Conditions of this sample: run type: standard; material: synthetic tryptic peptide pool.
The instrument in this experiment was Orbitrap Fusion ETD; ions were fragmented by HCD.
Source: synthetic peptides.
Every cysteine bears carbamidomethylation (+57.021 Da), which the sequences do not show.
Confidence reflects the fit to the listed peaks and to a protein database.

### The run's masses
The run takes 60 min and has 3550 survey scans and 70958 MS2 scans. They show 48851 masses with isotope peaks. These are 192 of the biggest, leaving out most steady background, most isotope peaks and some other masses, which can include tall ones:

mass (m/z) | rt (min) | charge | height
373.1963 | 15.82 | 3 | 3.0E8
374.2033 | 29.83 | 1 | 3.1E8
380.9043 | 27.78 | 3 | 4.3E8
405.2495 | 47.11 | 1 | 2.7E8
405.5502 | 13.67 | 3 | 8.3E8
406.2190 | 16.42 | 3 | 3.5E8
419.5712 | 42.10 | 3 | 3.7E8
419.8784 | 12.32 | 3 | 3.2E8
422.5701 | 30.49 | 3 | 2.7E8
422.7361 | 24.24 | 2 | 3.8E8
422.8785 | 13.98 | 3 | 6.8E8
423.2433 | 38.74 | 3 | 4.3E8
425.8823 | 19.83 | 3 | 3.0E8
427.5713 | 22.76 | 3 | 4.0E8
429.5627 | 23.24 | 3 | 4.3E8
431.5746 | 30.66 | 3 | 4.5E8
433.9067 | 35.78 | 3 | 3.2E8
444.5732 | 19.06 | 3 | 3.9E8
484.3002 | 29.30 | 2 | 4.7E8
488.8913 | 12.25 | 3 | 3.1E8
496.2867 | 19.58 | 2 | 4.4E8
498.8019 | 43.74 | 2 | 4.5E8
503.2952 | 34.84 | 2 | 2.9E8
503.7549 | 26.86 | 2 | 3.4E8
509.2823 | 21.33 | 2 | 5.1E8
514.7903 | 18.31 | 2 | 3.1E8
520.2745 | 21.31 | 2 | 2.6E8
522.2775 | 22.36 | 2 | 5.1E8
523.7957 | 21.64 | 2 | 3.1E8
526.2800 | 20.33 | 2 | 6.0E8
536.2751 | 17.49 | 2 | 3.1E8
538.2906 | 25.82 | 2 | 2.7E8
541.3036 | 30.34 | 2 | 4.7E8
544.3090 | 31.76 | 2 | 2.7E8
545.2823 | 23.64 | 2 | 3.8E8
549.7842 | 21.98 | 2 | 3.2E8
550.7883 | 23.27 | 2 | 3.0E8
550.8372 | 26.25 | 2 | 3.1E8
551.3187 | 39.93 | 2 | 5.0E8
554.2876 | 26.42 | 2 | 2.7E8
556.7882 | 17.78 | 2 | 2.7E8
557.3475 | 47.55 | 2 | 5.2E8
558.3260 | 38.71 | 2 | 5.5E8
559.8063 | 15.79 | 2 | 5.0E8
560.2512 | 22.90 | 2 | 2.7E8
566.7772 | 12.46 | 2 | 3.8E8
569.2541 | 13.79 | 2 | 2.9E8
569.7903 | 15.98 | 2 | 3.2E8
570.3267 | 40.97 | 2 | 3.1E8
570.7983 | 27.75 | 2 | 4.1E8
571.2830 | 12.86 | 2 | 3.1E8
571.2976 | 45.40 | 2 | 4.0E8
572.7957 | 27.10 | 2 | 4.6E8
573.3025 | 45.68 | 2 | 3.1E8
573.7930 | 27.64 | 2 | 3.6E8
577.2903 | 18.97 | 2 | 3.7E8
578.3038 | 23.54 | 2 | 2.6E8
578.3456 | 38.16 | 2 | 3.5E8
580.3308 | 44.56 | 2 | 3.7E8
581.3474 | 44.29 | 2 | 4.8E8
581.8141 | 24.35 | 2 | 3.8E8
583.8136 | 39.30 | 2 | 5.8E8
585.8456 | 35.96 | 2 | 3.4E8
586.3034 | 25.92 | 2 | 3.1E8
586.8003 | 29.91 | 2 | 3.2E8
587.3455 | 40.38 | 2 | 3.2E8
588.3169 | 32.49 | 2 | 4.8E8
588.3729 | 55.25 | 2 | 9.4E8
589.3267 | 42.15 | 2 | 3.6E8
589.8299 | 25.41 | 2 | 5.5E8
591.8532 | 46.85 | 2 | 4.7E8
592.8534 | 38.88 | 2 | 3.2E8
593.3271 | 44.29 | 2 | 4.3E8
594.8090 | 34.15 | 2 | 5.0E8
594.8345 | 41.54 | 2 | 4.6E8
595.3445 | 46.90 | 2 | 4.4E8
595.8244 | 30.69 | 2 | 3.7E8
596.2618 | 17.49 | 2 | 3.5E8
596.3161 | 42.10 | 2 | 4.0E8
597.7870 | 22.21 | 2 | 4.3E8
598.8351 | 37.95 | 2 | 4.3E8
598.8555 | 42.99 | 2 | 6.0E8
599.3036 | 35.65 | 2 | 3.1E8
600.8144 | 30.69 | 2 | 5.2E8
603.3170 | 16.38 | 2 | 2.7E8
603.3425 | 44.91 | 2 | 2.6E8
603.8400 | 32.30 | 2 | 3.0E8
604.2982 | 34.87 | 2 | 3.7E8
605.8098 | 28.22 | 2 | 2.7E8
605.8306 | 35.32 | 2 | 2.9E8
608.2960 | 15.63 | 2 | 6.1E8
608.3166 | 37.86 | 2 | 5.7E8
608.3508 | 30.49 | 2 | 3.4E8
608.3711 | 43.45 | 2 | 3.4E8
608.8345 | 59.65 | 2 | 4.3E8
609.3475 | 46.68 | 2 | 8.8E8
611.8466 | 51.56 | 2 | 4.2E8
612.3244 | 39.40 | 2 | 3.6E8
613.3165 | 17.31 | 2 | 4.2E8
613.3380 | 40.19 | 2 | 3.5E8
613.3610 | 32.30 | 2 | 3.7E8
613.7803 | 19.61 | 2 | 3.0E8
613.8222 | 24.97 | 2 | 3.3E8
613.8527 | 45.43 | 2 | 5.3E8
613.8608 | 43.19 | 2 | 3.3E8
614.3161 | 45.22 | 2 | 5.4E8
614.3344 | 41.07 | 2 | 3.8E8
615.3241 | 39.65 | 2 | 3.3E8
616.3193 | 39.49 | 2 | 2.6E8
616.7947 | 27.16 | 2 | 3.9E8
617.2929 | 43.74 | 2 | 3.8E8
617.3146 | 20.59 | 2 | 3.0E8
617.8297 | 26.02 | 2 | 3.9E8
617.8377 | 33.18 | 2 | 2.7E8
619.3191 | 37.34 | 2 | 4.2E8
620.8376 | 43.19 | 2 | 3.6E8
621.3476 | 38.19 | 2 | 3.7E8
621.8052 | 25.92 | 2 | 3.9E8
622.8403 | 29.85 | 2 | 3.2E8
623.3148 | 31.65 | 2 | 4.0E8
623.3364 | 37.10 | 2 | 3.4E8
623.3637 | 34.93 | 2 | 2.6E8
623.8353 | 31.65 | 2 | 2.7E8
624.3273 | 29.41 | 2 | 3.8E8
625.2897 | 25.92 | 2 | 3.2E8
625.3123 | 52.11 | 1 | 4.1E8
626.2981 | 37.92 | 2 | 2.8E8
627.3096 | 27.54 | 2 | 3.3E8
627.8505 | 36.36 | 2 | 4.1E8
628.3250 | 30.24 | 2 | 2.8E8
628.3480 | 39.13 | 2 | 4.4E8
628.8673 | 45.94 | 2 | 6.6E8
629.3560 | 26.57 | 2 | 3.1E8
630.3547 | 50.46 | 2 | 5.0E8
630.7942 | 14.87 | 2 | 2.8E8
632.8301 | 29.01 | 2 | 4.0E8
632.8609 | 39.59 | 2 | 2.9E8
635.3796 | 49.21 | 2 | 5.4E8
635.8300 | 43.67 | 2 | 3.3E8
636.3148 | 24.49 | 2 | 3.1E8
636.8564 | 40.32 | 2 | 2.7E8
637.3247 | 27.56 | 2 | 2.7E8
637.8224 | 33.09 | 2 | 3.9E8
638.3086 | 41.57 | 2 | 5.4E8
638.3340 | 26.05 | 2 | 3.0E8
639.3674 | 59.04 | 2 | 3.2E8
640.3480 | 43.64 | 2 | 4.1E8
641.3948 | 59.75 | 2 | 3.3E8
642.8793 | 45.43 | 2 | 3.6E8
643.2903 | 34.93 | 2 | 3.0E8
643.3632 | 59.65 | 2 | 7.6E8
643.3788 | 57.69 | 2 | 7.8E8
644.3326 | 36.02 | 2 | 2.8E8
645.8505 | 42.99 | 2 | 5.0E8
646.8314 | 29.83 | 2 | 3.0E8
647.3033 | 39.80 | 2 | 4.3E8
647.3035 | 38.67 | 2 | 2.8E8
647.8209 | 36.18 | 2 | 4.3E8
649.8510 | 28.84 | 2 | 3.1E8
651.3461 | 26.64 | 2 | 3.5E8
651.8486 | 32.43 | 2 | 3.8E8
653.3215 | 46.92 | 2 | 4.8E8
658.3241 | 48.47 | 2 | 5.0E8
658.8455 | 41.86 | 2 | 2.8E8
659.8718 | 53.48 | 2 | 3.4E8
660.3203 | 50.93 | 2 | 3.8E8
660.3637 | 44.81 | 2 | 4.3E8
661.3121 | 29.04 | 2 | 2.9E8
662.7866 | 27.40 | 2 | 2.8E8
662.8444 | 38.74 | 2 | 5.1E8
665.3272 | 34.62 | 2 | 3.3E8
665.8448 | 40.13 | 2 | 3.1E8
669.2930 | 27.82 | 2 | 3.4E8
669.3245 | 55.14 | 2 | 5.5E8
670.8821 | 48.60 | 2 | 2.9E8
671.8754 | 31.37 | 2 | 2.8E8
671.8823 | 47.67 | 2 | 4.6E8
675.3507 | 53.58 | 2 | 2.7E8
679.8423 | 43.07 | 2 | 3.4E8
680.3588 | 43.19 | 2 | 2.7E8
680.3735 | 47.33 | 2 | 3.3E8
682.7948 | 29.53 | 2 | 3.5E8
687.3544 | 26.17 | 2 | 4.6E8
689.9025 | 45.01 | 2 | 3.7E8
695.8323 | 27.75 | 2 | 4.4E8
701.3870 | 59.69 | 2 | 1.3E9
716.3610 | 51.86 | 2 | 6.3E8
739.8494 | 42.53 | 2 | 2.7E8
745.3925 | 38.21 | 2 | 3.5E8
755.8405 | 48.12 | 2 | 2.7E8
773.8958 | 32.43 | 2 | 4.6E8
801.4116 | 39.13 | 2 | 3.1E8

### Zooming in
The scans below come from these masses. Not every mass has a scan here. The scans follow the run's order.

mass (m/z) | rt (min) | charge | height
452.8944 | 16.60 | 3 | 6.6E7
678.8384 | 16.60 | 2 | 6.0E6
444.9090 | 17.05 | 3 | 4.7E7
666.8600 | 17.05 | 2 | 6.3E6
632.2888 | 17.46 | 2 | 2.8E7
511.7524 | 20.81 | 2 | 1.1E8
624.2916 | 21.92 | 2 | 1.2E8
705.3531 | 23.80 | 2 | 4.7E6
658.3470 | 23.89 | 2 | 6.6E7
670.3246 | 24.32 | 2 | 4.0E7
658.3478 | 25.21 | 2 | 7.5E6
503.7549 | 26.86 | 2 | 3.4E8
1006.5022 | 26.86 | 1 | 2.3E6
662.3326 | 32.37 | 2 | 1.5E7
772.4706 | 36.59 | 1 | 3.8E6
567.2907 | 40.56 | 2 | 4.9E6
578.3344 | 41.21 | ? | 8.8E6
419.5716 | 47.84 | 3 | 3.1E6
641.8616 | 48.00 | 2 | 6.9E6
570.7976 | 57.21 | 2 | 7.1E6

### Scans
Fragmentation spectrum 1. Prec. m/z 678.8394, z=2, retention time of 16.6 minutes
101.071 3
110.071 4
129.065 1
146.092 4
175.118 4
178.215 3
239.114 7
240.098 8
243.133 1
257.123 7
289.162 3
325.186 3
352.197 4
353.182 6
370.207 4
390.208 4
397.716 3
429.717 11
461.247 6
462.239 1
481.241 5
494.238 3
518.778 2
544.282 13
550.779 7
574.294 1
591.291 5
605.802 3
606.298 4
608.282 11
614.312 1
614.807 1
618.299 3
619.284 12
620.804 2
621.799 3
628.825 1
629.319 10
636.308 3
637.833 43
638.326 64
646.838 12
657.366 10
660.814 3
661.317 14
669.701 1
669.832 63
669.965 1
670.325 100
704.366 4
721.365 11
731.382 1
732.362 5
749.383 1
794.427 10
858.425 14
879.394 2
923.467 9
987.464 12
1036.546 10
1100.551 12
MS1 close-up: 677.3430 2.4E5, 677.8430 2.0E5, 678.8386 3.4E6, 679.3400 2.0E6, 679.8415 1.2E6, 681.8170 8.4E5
Peak assignments: 101.071 a1, 110.071 imm(H), 175.118 y1, 239.114 b2-H2O, 240.098 b2-NH3, 243.133 int LE, 257.123 b2, 289.162 y2, 352.197 b3-H2O, 353.182 b3-NH3, 370.207 b3, 390.208 y3, 397.716 y7-CH4SO 2+, 429.717 y7 2+, 461.247 y4, 462.239 y8-CH4SO 2+, 481.241 b4-H2O, 494.238 y8 2+, 518.778 y9-CH4SO 2+, 544.282 y5-CH4SO, 550.779 y9 2+, 605.802 y10-H2O 2+, 606.298 y10-NH3 2+, 608.282 y5, 614.807 y10 2+, 618.299 b5-H2O, 619.284 b5-NH3, 636.308 b5, 646.838 prec-CH4SO 2+, 657.366 y6-CH4SO, 669.832 prec-H2O 2+, 670.325 prec-NH3 2+, 721.365 y6, 731.382 b6-H2O, 732.362 b6-NH3, 749.383 b6, 794.427 y7-CH4SO, 858.425 y7, 879.394 b7-NH3, 923.467 y8-CH4SO, 987.464 y8, 1036.546 y9-CH4SO, 1100.551 y9
Possible peptides:
1. QQLEHIM[Oxidation]ATNR	99%

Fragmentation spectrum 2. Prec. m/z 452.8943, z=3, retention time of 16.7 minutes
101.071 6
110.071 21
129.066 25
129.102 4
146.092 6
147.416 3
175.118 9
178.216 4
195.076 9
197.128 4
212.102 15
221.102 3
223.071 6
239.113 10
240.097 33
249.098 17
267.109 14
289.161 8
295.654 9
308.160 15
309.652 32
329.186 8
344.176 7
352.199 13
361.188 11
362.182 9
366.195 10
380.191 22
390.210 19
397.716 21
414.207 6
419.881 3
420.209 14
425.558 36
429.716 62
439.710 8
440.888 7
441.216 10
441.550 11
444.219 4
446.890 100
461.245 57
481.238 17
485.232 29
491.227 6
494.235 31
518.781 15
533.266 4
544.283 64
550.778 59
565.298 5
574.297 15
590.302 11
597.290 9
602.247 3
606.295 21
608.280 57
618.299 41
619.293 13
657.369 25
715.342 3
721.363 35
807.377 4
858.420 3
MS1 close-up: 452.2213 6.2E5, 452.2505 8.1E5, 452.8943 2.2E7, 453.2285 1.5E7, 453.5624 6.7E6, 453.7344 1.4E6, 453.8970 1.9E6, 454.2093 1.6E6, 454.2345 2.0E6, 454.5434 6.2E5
The same neutral mass as scan 1, at another charge and at about the same time. Recurring here: scan 1's y3, y4, y5, y6, y7, y7 2+, y8 2+ and y9 2+.
Peak assignments: 101.071 a1, 110.071 imm(H), 175.118 y1, 239.113 b2-H2O, 240.097 b2-NH3, 249.098 int EH-H2O, 267.109 int EH, 289.161 y2, 309.652 b5-H2O 2+, 329.186 y6-CH4SO 2+, 352.199 b3-H2O, 361.188 y6 2+, 362.182 int LEH-H2O, 366.195 b6-H2O 2+, 380.191 int LEH, 390.210 y3, 397.716 y7-CH4SO 2+, 429.716 y7 2+, 439.710 b7-H2O 2+, 444.219 y4-NH3, 446.890 prec-H2O 3+, 461.245 y4, 481.238 b4-H2O, 485.232 y8-H2O 2+, 494.235 y8 2+, 518.781 y9-CH4SO 2+, 544.283 y5-CH4SO, 550.778 y9 2+, 606.295 y10-NH3 2+, 608.280 y5, 618.299 b5-H2O, 619.293 b5-H2O M+1, 657.369 y6-CH4SO, 721.363 y6, 858.420 y7
Possible peptides:
1. QQLEHIM[Oxidation]ATNR	99%

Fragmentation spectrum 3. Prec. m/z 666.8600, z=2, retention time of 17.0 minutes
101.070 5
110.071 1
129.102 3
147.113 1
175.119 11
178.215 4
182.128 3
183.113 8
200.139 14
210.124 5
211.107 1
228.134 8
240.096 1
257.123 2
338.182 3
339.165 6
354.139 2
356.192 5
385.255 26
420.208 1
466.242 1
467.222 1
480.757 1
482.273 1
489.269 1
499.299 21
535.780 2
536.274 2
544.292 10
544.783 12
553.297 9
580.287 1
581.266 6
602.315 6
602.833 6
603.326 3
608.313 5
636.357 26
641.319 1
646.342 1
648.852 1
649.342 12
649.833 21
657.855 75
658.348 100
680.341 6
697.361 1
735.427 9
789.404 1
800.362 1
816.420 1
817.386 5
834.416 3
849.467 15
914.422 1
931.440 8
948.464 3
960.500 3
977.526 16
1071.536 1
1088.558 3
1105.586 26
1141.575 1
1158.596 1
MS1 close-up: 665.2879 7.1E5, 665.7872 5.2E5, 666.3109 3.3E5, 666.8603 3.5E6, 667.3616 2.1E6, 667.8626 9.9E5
Peak assignments: 101.070 a1, 110.071 imm(H), 175.119 y1, 200.139 a2, 210.124 b2-H2O, 211.107 b2-NH3, 228.134 b2, 257.123 int QQ, 338.182 b3-H2O, 339.165 b3-NH3, 356.192 b3, 385.255 y3, 466.242 b4-H2O, 467.222 b4-NH3, 480.757 y8-NH3 2+, 482.273 y4-NH3, 489.269 y8 2+, 499.299 y4, 544.783 y9-NH3 2+, 553.297 y9 2+, 580.287 b5-H2O, 581.266 b5-NH3, 602.833 y10 2+, 603.326 y10 2+ M+1, 636.357 y5, 657.855 prec-H2O 2+, 658.348 prec-NH3 2+, 680.341 b6-NH3, 697.361 b6, 735.427 y6, 834.416 b7, 849.467 y7, 931.440 b8-NH3, 948.464 b8, 960.500 y8-NH3, 977.526 y8, 1088.558 y9-NH3, 1105.586 y9, 1141.575 b10-NH3, 1158.596 b10
Possible peptides:
1. QVQQNVHNPIR	99%

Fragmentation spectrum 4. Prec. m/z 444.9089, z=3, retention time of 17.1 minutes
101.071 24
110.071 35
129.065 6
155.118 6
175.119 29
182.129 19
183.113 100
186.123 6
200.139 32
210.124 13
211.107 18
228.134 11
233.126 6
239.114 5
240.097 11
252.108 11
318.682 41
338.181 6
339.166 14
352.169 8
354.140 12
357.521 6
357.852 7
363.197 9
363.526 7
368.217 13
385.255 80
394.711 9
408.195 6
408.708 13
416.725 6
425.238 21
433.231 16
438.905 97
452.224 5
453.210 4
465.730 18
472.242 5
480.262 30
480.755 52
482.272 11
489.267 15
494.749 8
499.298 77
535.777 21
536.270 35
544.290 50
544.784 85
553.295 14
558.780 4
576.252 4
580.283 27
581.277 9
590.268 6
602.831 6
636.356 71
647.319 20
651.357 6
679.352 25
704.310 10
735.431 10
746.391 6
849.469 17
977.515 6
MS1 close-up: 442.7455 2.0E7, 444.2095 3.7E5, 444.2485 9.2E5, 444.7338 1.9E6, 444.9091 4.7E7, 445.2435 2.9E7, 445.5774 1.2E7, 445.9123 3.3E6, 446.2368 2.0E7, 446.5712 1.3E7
The same neutral mass as scan 3, in a different charge state and at about the same time. The peaks in common include that scan's y3, y4, y5, y6, y7, y8 2+, y9 2+ and y10 2+.
Peak assignments: 101.071 a1, 110.071 imm(H), 175.119 y1, 200.139 a2, 210.124 b2-H2O, 211.107 b2-NH3, 228.134 b2, 252.108 int HN, 318.682 y5 2+, 338.181 b3-H2O, 339.166 b3-NH3, 368.217 y6 2+, 385.255 y3, 408.708 b7-H2O 2+, 416.725 y7-NH3 2+, 425.238 y7 2+, 438.905 prec-H2O 3+, 465.730 b8-H2O 2+, 480.755 y8-NH3 2+, 482.272 y4-NH3, 489.267 y8 2+, 499.298 y4, 544.784 y9-NH3 2+, 553.295 y9 2+, 580.283 b5-H2O, 581.277 b5-H2O M+1, 602.831 y10 2+, 636.356 y5, 679.352 b6-H2O, 735.431 y6, 849.469 y7
Possible peptides:
1. QVQQNVHNPIR	99%

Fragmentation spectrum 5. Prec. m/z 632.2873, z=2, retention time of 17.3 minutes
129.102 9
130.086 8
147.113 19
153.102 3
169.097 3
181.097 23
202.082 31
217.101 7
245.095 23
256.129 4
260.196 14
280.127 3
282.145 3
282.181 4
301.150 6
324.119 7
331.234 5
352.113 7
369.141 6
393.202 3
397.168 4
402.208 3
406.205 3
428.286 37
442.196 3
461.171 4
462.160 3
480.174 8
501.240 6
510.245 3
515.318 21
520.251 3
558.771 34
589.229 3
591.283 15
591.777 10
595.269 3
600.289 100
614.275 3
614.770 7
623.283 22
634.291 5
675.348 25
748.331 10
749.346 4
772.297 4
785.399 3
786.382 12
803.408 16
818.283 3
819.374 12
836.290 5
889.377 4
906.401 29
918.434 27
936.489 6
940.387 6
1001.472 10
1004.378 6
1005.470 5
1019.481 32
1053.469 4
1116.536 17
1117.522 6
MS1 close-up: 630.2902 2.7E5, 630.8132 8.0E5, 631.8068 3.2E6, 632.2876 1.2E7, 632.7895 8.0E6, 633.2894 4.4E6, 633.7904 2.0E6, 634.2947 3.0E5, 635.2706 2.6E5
Peak assignments: 129.102 y1-H2O, 130.086 y1-NH3, 147.113 y1, 169.097 int PA, 181.097 b2-CH4SO, 217.101 a2, 245.095 b2, 256.129 int SPA, 260.196 y2, 282.145 b3-CH4SO, 282.181 int PAL, 331.234 y3, 393.202 y7-H2O 2+, 397.168 b4-CH4SO, 402.208 y7 2+, 428.286 y4, 442.196 int PTDQ, 461.171 b4, 501.240 y9-H2O 2+, 510.245 y9 2+, 515.318 y5, 558.771 y10 2+, 589.229 b5, 600.289 prec-CH4SO 2+, 623.283 prec-H2O 2+, 675.348 y6, 772.297 b7-CH4SO, 785.399 y7-H2O, 786.382 y7-NH3, 803.408 y7, 818.283 b7-H2O, 836.290 b7, 918.434 y8, 940.387 b9-CH4SO, 1001.472 y9-H2O, 1004.378 b9, 1019.481 y9, 1053.469 b10-CH4SO, 1116.536 y10, 1117.522 y10 M+1
Possible peptides:
1. M[Oxidation]PTDQCSPALK	99%

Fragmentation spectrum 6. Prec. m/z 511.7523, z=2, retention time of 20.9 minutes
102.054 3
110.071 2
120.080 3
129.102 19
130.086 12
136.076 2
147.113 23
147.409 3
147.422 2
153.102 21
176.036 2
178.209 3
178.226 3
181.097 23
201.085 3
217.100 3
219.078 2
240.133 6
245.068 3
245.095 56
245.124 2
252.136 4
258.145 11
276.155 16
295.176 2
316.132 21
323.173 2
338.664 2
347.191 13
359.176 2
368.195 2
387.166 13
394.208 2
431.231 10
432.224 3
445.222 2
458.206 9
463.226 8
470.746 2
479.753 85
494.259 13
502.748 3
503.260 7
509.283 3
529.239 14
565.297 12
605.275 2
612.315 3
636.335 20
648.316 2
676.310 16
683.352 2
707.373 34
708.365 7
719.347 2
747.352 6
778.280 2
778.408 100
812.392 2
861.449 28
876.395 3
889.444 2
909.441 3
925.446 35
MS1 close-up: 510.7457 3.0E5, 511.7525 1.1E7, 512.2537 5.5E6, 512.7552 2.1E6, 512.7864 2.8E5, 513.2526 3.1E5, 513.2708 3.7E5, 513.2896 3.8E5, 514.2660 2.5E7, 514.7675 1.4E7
Peak assignments: 102.054 imm(E), 120.080 imm(F), 129.102 y1-H2O, 130.086 y1-NH3, 147.113 y1, 181.097 b2-CH4SO, 201.085 int AE, 217.100 a2, 219.078 int M[Oxidation]A, 245.095 b2, 252.136 b3-CH4SO, 258.145 y2-H2O, 276.155 y2, 316.132 b3, 323.173 b4-CH4SO, 347.191 y3, 359.176 a4, 387.166 b4, 394.208 b5-CH4SO, 431.231 y9-CH4SO 2+, 458.206 b5, 463.226 y9 2+, 479.753 prec-CH4SO 2+, 494.259 y4, 502.748 prec-H2O 2+, 529.239 b6, 565.297 y5, 612.315 b7-CH4SO, 636.335 y6, 648.316 a7, 676.310 b7, 683.352 b8-CH4SO, 707.373 y7, 708.365 y7 M+1, 719.347 a8, 747.352 b8, 778.408 y8, 812.392 b9-CH4SO, 861.449 y9-CH4SO, 876.395 b9, 925.446 y9
Possible peptides:
1. PM[Oxidation]AAAAFAEK	99%

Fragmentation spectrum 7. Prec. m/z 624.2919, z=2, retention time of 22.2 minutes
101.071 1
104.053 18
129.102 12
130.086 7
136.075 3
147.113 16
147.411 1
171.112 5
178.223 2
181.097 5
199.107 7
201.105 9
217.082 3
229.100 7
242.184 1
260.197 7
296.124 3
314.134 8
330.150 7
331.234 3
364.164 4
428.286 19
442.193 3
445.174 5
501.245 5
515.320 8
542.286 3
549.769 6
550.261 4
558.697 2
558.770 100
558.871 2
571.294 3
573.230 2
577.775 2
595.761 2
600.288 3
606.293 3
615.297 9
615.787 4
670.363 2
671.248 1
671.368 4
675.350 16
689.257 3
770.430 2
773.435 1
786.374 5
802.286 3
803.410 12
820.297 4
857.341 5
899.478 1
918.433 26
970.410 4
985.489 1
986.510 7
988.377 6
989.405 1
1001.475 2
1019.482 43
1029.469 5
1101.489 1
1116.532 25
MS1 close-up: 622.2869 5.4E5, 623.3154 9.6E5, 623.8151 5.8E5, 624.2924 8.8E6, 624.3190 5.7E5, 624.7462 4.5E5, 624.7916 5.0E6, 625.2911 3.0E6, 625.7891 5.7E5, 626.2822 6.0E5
Relative to scan 5, this peptide measures about 15.99 Da lighter. Recurring here: that scan's y4, y5, y6, y7, y8, y9, y10 and y10 2+. Shifted by that mass: that scan's b2 to 229.100, b4 to 445.174, b5 to 573.230, b7 to 820.297, b9 to 988.377.
Peak assignments: 101.071 imm(Q), 104.053 imm(M), 129.102 y1-H2O, 130.086 y1-NH3, 147.113 y1, 171.112 int PT-CO, 181.097 int PT-H2O, 199.107 int PT, 201.105 a2, 217.082 int TD, 229.100 b2, 242.184 y2-H2O, 260.197 y2, 296.124 int PTD-H2O, 314.134 int PTD, 330.150 b3, 331.234 y3, 428.286 y4, 442.193 int PTDQ, 445.174 b4, 515.320 y5, 549.769 y10-H2O 2+, 550.261 y10-NH3 2+, 558.770 y10 2+, 573.230 b5, 675.350 y6, 689.257 int PTDQCS, 786.374 y7-NH3, 802.286 b7-H2O, 803.410 y7, 820.297 b7, 918.433 y8, 988.377 b9, 1001.475 y9-H2O, 1019.482 y9, 1116.532 y10
Possible peptides:
1. MPTDQCSPALK	99%

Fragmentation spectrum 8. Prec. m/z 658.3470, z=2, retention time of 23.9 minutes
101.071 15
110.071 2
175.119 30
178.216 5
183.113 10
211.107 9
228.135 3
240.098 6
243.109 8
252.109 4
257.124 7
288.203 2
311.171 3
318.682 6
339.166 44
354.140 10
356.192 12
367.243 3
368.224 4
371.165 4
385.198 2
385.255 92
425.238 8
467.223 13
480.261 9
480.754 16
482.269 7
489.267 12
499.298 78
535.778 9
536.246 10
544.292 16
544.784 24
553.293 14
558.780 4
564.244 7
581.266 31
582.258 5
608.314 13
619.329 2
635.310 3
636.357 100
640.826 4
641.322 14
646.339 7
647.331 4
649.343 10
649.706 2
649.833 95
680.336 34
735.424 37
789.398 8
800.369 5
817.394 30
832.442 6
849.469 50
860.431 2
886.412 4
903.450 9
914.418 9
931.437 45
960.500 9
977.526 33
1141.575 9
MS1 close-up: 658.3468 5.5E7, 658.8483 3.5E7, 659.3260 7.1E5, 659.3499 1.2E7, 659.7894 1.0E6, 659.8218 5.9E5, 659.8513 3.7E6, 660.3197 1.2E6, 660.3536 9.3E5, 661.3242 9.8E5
Compared with scan 4, the neutral mass is about 17.03 Da lighter. Recurring here: that scan's y4, y5, y5 2+, y6, y7, y7 2+, y8 2+ and y9 2+. Shifted by that mass: scan 4's b2 to 211.107.
Peak assignments: 101.071 imm(Q), 110.071 imm(H), 175.119 y1, 183.113 a2, 211.107 b2, 228.135 int VQ, 243.109 int QN, 252.109 int HN, 257.124 int QQ, 288.203 y2, 311.171 a3, 318.682 y5 2+, 339.166 b3, 356.192 int VQQ, 367.243 y3-H2O, 371.165 int QQN, 385.255 y3, 425.238 y7 2+, 467.223 b4, 480.754 y8-NH3 2+, 482.269 y4-NH3, 489.267 y8 2+, 499.298 y4, 544.784 y9-NH3 2+, 553.293 y9 2+, 564.244 b5-NH3, 581.266 b5, 619.329 y5-NH3, 636.357 y5, 649.343 prec-H2O 2+, 649.833 prec-NH3 2+, 680.336 b6, 735.424 y6, 789.398 a7, 800.369 b7-NH3, 817.394 b7, 832.442 y7-NH3, 849.469 y7, 903.450 a8, 914.418 b8-NH3, 931.437 b8, 960.500 y8-NH3, 977.526 y8, 1141.575 b10
Possible peptides:
1. [Gln->pyro-Glu]-QVQQNVHNPIR	99%

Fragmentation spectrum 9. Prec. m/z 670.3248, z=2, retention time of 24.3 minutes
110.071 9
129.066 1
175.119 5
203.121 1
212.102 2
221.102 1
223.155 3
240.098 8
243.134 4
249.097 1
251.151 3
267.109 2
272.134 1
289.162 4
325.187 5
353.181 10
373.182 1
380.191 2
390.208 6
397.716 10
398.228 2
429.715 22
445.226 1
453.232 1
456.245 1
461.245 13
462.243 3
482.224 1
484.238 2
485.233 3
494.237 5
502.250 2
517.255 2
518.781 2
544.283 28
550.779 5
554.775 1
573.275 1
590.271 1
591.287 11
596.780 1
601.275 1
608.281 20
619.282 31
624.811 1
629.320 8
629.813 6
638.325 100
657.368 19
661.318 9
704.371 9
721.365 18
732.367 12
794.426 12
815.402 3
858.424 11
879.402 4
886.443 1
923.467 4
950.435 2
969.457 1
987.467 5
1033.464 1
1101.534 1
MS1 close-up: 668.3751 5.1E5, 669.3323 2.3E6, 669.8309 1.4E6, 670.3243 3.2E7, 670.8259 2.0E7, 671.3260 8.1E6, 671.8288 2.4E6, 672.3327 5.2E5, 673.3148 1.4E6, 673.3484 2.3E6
Compared with scan 2, the neutral mass is about 17.03 Da lighter. Shared peaks include scan 2's y3, y4, y5, y6, y7, y7 2+, y8 2+ and y9 2+.
Peak assignments: 110.071 imm(H), 175.119 y1, 212.102 a2, 223.155 int HI-CO, 240.098 b2, 243.134 int LE, 249.097 int EH-H2O, 251.151 int HI, 267.109 int EH, 272.134 y2-NH3, 289.162 y2, 325.187 a3, 353.181 b3, 373.182 y3-NH3, 380.191 int LEH, 390.208 y3, 397.716 y7-CH4SO 2+, 429.715 y7 2+, 461.245 y4, 462.243 y8-CH4SO 2+, 482.224 b4, 485.233 y8-H2O 2+, 494.237 y8 2+, 518.781 y9-CH4SO 2+, 544.283 y5-CH4SO, 550.779 y9 2+, 590.271 y5-H2O, 591.287 a5, 601.275 b5-H2O, 608.281 y5, 619.282 b5, 638.325 prec-CH4SO 2+, 657.368 y6-CH4SO, 661.318 prec-H2O 2+, 704.371 a6, 721.365 y6, 732.367 b6, 794.426 y7-CH4SO, 815.402 b7-CH4SO, 858.424 y7, 879.402 b7, 886.443 b8-CH4SO, 923.467 y8-CH4SO, 950.435 b8, 969.457 y8-H2O, 987.467 y8, 1101.534 b10-CH4SO
Possible peptides:
1. [Gln->pyro-Glu]-QQLEHIM[Oxidation]ATNR	99%

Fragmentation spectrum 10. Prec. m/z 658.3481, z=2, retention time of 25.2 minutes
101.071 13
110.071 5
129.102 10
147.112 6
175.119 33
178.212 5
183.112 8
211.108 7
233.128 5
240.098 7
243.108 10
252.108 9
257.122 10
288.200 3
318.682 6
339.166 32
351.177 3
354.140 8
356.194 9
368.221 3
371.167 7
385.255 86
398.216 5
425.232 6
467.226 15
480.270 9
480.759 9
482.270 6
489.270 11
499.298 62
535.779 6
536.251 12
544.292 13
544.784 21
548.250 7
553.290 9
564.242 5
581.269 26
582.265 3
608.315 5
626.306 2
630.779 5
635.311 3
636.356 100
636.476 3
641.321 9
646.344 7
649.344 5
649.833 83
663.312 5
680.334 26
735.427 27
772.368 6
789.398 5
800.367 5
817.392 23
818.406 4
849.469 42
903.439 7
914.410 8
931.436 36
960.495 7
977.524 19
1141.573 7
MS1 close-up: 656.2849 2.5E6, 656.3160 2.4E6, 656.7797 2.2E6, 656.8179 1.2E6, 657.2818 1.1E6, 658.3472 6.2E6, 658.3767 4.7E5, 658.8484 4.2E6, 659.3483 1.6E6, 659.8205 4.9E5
The same precursor as scan 8. The peaks in common include that scan's y5, y5 2+, y6, y7, y7 2+, y8, y8 2+ and y9 2+.
Peak assignments: 101.071 imm(Q), 110.071 imm(H), 175.119 y1, 183.112 a2, 211.108 b2, 243.108 int QN, 252.108 int HN, 257.122 int QQ, 288.200 y2, 318.682 y5 2+, 339.166 b3, 351.177 int NVH, 356.194 int VQQ, 368.221 y6 2+, 371.167 int QQN, 385.255 y3, 425.232 y7 2+, 467.226 b4, 480.759 y8-NH3 2+, 482.270 y4-NH3, 489.270 y8 2+, 499.298 y4, 544.784 y9-NH3 2+, 553.290 y9 2+, 564.242 b5-NH3, 581.269 b5, 582.265 b5 M+1, 636.356 y5, 649.344 prec-H2O 2+, 649.833 prec-NH3 2+, 663.312 b6-NH3, 680.334 b6, 735.427 y6, 789.398 a7, 800.367 b7-NH3, 817.392 b7, 818.406 b7 M+1, 849.469 y7, 903.439 a8, 914.410 b8-NH3, 931.436 b8, 960.495 y8-NH3, 977.524 y8, 1141.573 b10
Possible peptides:
1. [Gln->pyro-Glu]-QVQQNVHNPIR	99%

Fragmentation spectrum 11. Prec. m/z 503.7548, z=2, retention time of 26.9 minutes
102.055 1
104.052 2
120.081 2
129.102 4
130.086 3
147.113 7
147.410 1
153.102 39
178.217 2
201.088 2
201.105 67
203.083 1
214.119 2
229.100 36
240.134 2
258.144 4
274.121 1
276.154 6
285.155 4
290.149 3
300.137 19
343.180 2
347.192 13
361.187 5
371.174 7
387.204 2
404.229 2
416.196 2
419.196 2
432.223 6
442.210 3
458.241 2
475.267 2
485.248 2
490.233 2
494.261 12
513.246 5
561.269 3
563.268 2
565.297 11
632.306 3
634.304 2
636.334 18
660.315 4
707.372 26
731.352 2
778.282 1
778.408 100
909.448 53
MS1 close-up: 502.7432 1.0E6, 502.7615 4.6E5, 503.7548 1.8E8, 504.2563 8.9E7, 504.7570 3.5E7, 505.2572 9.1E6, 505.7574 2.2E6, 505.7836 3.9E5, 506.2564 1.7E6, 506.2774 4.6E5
Compared with scan 6, the neutral mass is about 16.00 Da lighter. Shared peaks include that scan's y1, y2, y3, y4, y5, y6, y7 and y8. Shifted by that mass: scan 6's b2 to 229.100, b3 to 300.137, b4 to 371.174, b5 to 442.210, b6 to 513.246.
Peak assignments: 102.055 imm(E), 104.052 imm(M), 120.081 imm(F), 129.102 y1-H2O, 130.086 y1-NH3, 147.113 y1, 201.088 int AE, 201.105 a2, 203.083 int MA, 214.119 int AAA, 229.100 b2, 258.144 y2-H2O, 274.121 int MAA, 276.154 y2, 285.155 int AAAA, 290.149 int AAF, 300.137 b3, 343.180 a4, 347.192 y3, 361.187 int AAAF, 371.174 b4, 419.196 int AFAE, 442.210 b5, 485.248 a6, 494.261 y4, 513.246 b6, 565.297 y5, 636.334 y6, 660.315 b7, 707.372 y7, 731.352 b8, 778.408 y8, 909.448 y9
Possible peptides:
1. PMAAAAFAEK	99%

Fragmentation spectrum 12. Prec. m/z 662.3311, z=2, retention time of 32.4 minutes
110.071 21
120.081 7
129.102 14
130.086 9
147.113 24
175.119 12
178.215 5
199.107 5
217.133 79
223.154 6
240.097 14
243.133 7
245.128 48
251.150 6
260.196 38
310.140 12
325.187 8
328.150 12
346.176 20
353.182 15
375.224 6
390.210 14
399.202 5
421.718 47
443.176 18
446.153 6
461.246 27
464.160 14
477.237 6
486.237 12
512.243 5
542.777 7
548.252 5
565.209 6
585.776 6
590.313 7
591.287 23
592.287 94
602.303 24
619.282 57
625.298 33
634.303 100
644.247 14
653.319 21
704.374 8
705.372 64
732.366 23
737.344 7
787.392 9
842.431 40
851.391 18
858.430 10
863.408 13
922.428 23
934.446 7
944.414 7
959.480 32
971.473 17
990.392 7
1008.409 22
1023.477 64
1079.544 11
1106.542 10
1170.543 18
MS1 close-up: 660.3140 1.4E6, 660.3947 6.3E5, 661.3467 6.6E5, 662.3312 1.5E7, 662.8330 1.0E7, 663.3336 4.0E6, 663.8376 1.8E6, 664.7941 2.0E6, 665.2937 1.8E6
Against scan 9, this peptide measures about 15.99 Da lighter. The peaks in common include that scan's b2, b3, b5, b6, y1, y3 and y4. Moved by the same mass: scan 9's b7 to 863.408, b8 to 934.446, y5 to 592.287, y6 to 705.372, y7 to 842.431.
Peak assignments: 110.071 imm(H), 175.119 y1, 217.133 int IM-CO, 223.154 int HI-CO, 240.097 b2, 243.133 int LE, 245.128 int IM, 251.150 int HI, 325.187 a3, 353.182 b3, 390.210 y3, 421.718 y7 2+, 461.246 y4, 477.237 y8-H2O 2+, 486.237 y8 2+, 542.777 y9 2+, 591.287 a5, 592.287 y5, 619.282 b5, 653.319 prec-H2O 2+, 704.374 a6, 705.372 y6, 732.366 b6, 842.431 y7, 863.408 b7, 934.446 b8, 971.473 y8
Possible peptides:
1. [Gln->pyro-Glu]-QQLEHIMATNR	90%

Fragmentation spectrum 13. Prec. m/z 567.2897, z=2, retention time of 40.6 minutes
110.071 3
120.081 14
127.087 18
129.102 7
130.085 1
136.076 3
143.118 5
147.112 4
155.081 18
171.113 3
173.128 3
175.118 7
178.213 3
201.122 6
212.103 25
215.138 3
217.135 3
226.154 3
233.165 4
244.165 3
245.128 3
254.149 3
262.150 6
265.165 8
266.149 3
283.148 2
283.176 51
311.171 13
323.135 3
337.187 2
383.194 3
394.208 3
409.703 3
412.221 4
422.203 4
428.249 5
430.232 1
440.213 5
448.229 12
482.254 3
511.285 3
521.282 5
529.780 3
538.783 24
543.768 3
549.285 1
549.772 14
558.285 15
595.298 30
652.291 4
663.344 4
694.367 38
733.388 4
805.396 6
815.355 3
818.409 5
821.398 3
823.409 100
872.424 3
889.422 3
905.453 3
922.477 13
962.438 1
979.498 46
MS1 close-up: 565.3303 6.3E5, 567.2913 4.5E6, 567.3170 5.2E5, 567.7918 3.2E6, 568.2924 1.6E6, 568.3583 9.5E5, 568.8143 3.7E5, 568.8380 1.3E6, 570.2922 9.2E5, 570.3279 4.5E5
Peak assignments: 120.081 imm(F), 127.087 a2, 155.081 b2, 175.118 y1, 212.103 b3, 254.149 int PGV, 262.150 y2, 283.176 a4, 311.171 b4, 383.194 int PGVE, 412.221 a5, 422.203 b5-H2O, 440.213 b5, 448.229 y3, 482.254 int PGVEV, 538.783 y9 2+, 558.285 prec-H2O 2+, 595.298 y4, 694.367 y5, 805.396 y6-H2O, 823.409 y6, 872.424 b8, 905.453 y7-NH3, 922.477 y7, 979.498 y8
Possible peptides:
1. GPGVEVFWSR	99%

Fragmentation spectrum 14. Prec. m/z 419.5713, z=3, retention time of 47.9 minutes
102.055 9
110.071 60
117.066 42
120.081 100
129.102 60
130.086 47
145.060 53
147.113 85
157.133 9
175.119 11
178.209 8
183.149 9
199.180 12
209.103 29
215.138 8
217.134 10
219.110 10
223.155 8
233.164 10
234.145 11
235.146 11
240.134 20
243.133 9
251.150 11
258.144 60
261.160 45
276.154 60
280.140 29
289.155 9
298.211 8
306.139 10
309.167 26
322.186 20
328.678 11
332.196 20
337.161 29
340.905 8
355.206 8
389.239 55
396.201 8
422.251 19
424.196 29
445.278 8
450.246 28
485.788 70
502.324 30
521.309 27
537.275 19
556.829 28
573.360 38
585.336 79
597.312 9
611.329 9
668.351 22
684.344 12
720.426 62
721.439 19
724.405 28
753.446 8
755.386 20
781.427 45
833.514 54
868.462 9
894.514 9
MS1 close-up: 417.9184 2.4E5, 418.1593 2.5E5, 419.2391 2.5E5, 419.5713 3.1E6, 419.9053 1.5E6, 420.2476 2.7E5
Peak assignments: 102.055 imm(E), 110.071 imm(H), 117.066 a2, 120.081 imm(F), 129.102 y1-H2O, 130.086 y1-NH3, 145.060 b2, 147.113 y1, 209.103 int AH, 215.138 int LE-CO, 219.110 int FA, 223.155 int HL-CO, 233.164 int LF-CO, 243.133 int LE, 251.150 int HL, 258.144 y2-H2O, 261.160 int LF, 276.154 y2, 280.140 int AAH, 298.211 int ALL, 322.186 int AHL, 332.196 int LFA, 337.161 int GAAH, 389.239 y3, 396.201 a5, 424.196 b5, 445.278 int LFAL, 485.788 y8 2+, 502.324 y4, 521.309 y9 2+, 537.275 b6, 556.829 y10 2+, 573.360 y5, 585.336 y11 2+, 684.344 b7, 720.426 y6, 721.439 y6 M+1, 755.386 b8, 833.514 y7, 868.462 b9
Possible peptides:
1. SGAAHLFALLEK	99%

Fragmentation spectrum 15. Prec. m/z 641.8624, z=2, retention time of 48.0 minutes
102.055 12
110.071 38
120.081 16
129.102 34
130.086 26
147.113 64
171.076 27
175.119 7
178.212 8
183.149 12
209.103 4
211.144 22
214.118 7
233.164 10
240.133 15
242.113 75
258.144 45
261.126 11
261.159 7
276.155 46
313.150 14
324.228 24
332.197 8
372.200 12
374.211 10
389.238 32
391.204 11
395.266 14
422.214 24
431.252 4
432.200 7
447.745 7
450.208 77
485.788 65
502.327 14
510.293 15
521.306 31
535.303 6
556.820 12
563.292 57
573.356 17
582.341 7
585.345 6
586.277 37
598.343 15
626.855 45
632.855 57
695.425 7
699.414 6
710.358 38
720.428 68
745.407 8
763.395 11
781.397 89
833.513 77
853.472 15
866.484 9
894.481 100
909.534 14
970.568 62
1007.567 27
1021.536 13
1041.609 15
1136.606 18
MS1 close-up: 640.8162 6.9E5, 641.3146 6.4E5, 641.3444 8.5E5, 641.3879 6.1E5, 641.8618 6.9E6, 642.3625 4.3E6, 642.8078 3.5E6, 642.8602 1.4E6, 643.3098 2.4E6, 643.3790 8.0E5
Against scan 14, the neutral mass is about 26.02 Da heavier. The peaks in common include scan 14's y3, y4, y5, y6, y7, y8 2+, y9 2+ and y10 2+. Moved by the same mass: scan 14's b2 to 171.076, b5 to 450.208, b6 to 563.292, b7 to 710.358, b8 to 781.397.
Peak assignments: 102.055 imm(E), 110.071 imm(H), 120.081 imm(F), 129.102 y1-H2O, 130.086 y1-NH3, 147.113 y1, 171.076 b2, 209.103 int AH, 214.118 a3, 233.164 int LF-CO, 242.113 b3, 258.144 y2-H2O, 261.159 int LF, 276.155 y2, 313.150 b4, 332.197 int LFA, 389.238 y3, 391.204 b8 2+, 422.214 a5, 432.200 b5-H2O, 447.745 b9 2+, 450.208 b5, 485.788 y8 2+, 502.327 y4, 521.306 y9 2+, 535.303 a6, 556.820 y10 2+, 563.292 b6, 573.356 y5, 632.855 prec-H2O 2+, 710.358 b7, 720.428 y6, 781.397 b8, 833.513 y7, 866.484 a9, 894.481 b9, 970.568 y8, 1007.567 b10, 1041.609 y9, 1136.606 b11
Possible peptides:
1. [Delta:H(2)C(2)]-SGAAHLFALLEK	80%

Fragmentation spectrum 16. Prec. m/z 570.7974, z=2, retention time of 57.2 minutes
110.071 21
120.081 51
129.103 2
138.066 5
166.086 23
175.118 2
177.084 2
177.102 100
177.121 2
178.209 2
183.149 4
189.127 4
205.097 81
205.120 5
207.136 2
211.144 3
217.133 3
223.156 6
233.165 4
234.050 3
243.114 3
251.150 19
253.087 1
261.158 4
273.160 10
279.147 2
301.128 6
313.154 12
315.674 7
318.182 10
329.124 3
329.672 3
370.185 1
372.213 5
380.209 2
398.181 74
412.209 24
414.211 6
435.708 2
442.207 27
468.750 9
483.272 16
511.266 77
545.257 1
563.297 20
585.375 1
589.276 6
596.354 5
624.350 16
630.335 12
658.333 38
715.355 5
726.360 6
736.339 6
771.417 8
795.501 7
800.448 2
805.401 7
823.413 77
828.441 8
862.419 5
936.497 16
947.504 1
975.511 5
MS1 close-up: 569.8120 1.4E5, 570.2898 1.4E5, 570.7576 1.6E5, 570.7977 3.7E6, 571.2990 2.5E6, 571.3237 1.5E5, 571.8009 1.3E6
Peak assignments: 110.071 imm(H), 120.081 imm(F), 166.086 y1, 177.102 a2, 183.149 int LP-CO, 205.097 b2, 211.144 int LP, 223.156 int HI-CO, 233.165 int FL-CO, 251.150 int HI, 261.158 int FL, 301.128 int YH, 313.154 y2, 318.182 b3, 398.181 int PYH, 412.209 y6 2+, 414.211 int YHI, 468.750 y7 2+, 511.266 int LPYH, 563.297 y4, 658.333 int PYHIF, 715.355 b6, 726.360 y5, 800.448 a7, 823.413 y6, 828.441 b7, 936.497 y7, 947.504 a8, 975.511 b8
Possible peptides:
1. GFLPYHIFF	99%

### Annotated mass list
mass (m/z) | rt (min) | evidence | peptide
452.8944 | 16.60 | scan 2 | QQLEHIM[Oxidation]ATNR
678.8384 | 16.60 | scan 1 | QQLEHIM[Oxidation]ATNR
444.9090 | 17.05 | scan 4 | QVQQNVHNPIR
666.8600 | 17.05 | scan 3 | QVQQNVHNPIR
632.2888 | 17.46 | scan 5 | M[Oxidation]PTDQCSPALK
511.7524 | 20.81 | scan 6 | PM[Oxidation]AAAAFAEK
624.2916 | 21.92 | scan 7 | MPTDQCSPALK
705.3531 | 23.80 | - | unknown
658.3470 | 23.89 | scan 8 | [Gln->pyro-Glu]-QVQQNVHNPIR
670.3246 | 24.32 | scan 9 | [Gln->pyro-Glu]-QQLEHIM[Oxidation]ATNR
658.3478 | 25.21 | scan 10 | [Gln->pyro-Glu]-QVQQNVHNPIR
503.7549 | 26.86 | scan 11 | PMAAAAFAEK
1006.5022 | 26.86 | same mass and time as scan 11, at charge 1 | PMAAAAFAEK
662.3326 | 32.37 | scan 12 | [Gln->pyro-Glu]-QQLEHIMATNR
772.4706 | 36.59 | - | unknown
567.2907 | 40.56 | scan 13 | GPGVEVFWSR
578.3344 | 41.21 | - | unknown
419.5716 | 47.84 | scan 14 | SGAAHLFALLEK
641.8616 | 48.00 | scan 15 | [Delta:H(2)C(2)]-SGAAHLFALLEK (uncertain)
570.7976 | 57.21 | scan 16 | GFLPYHIFF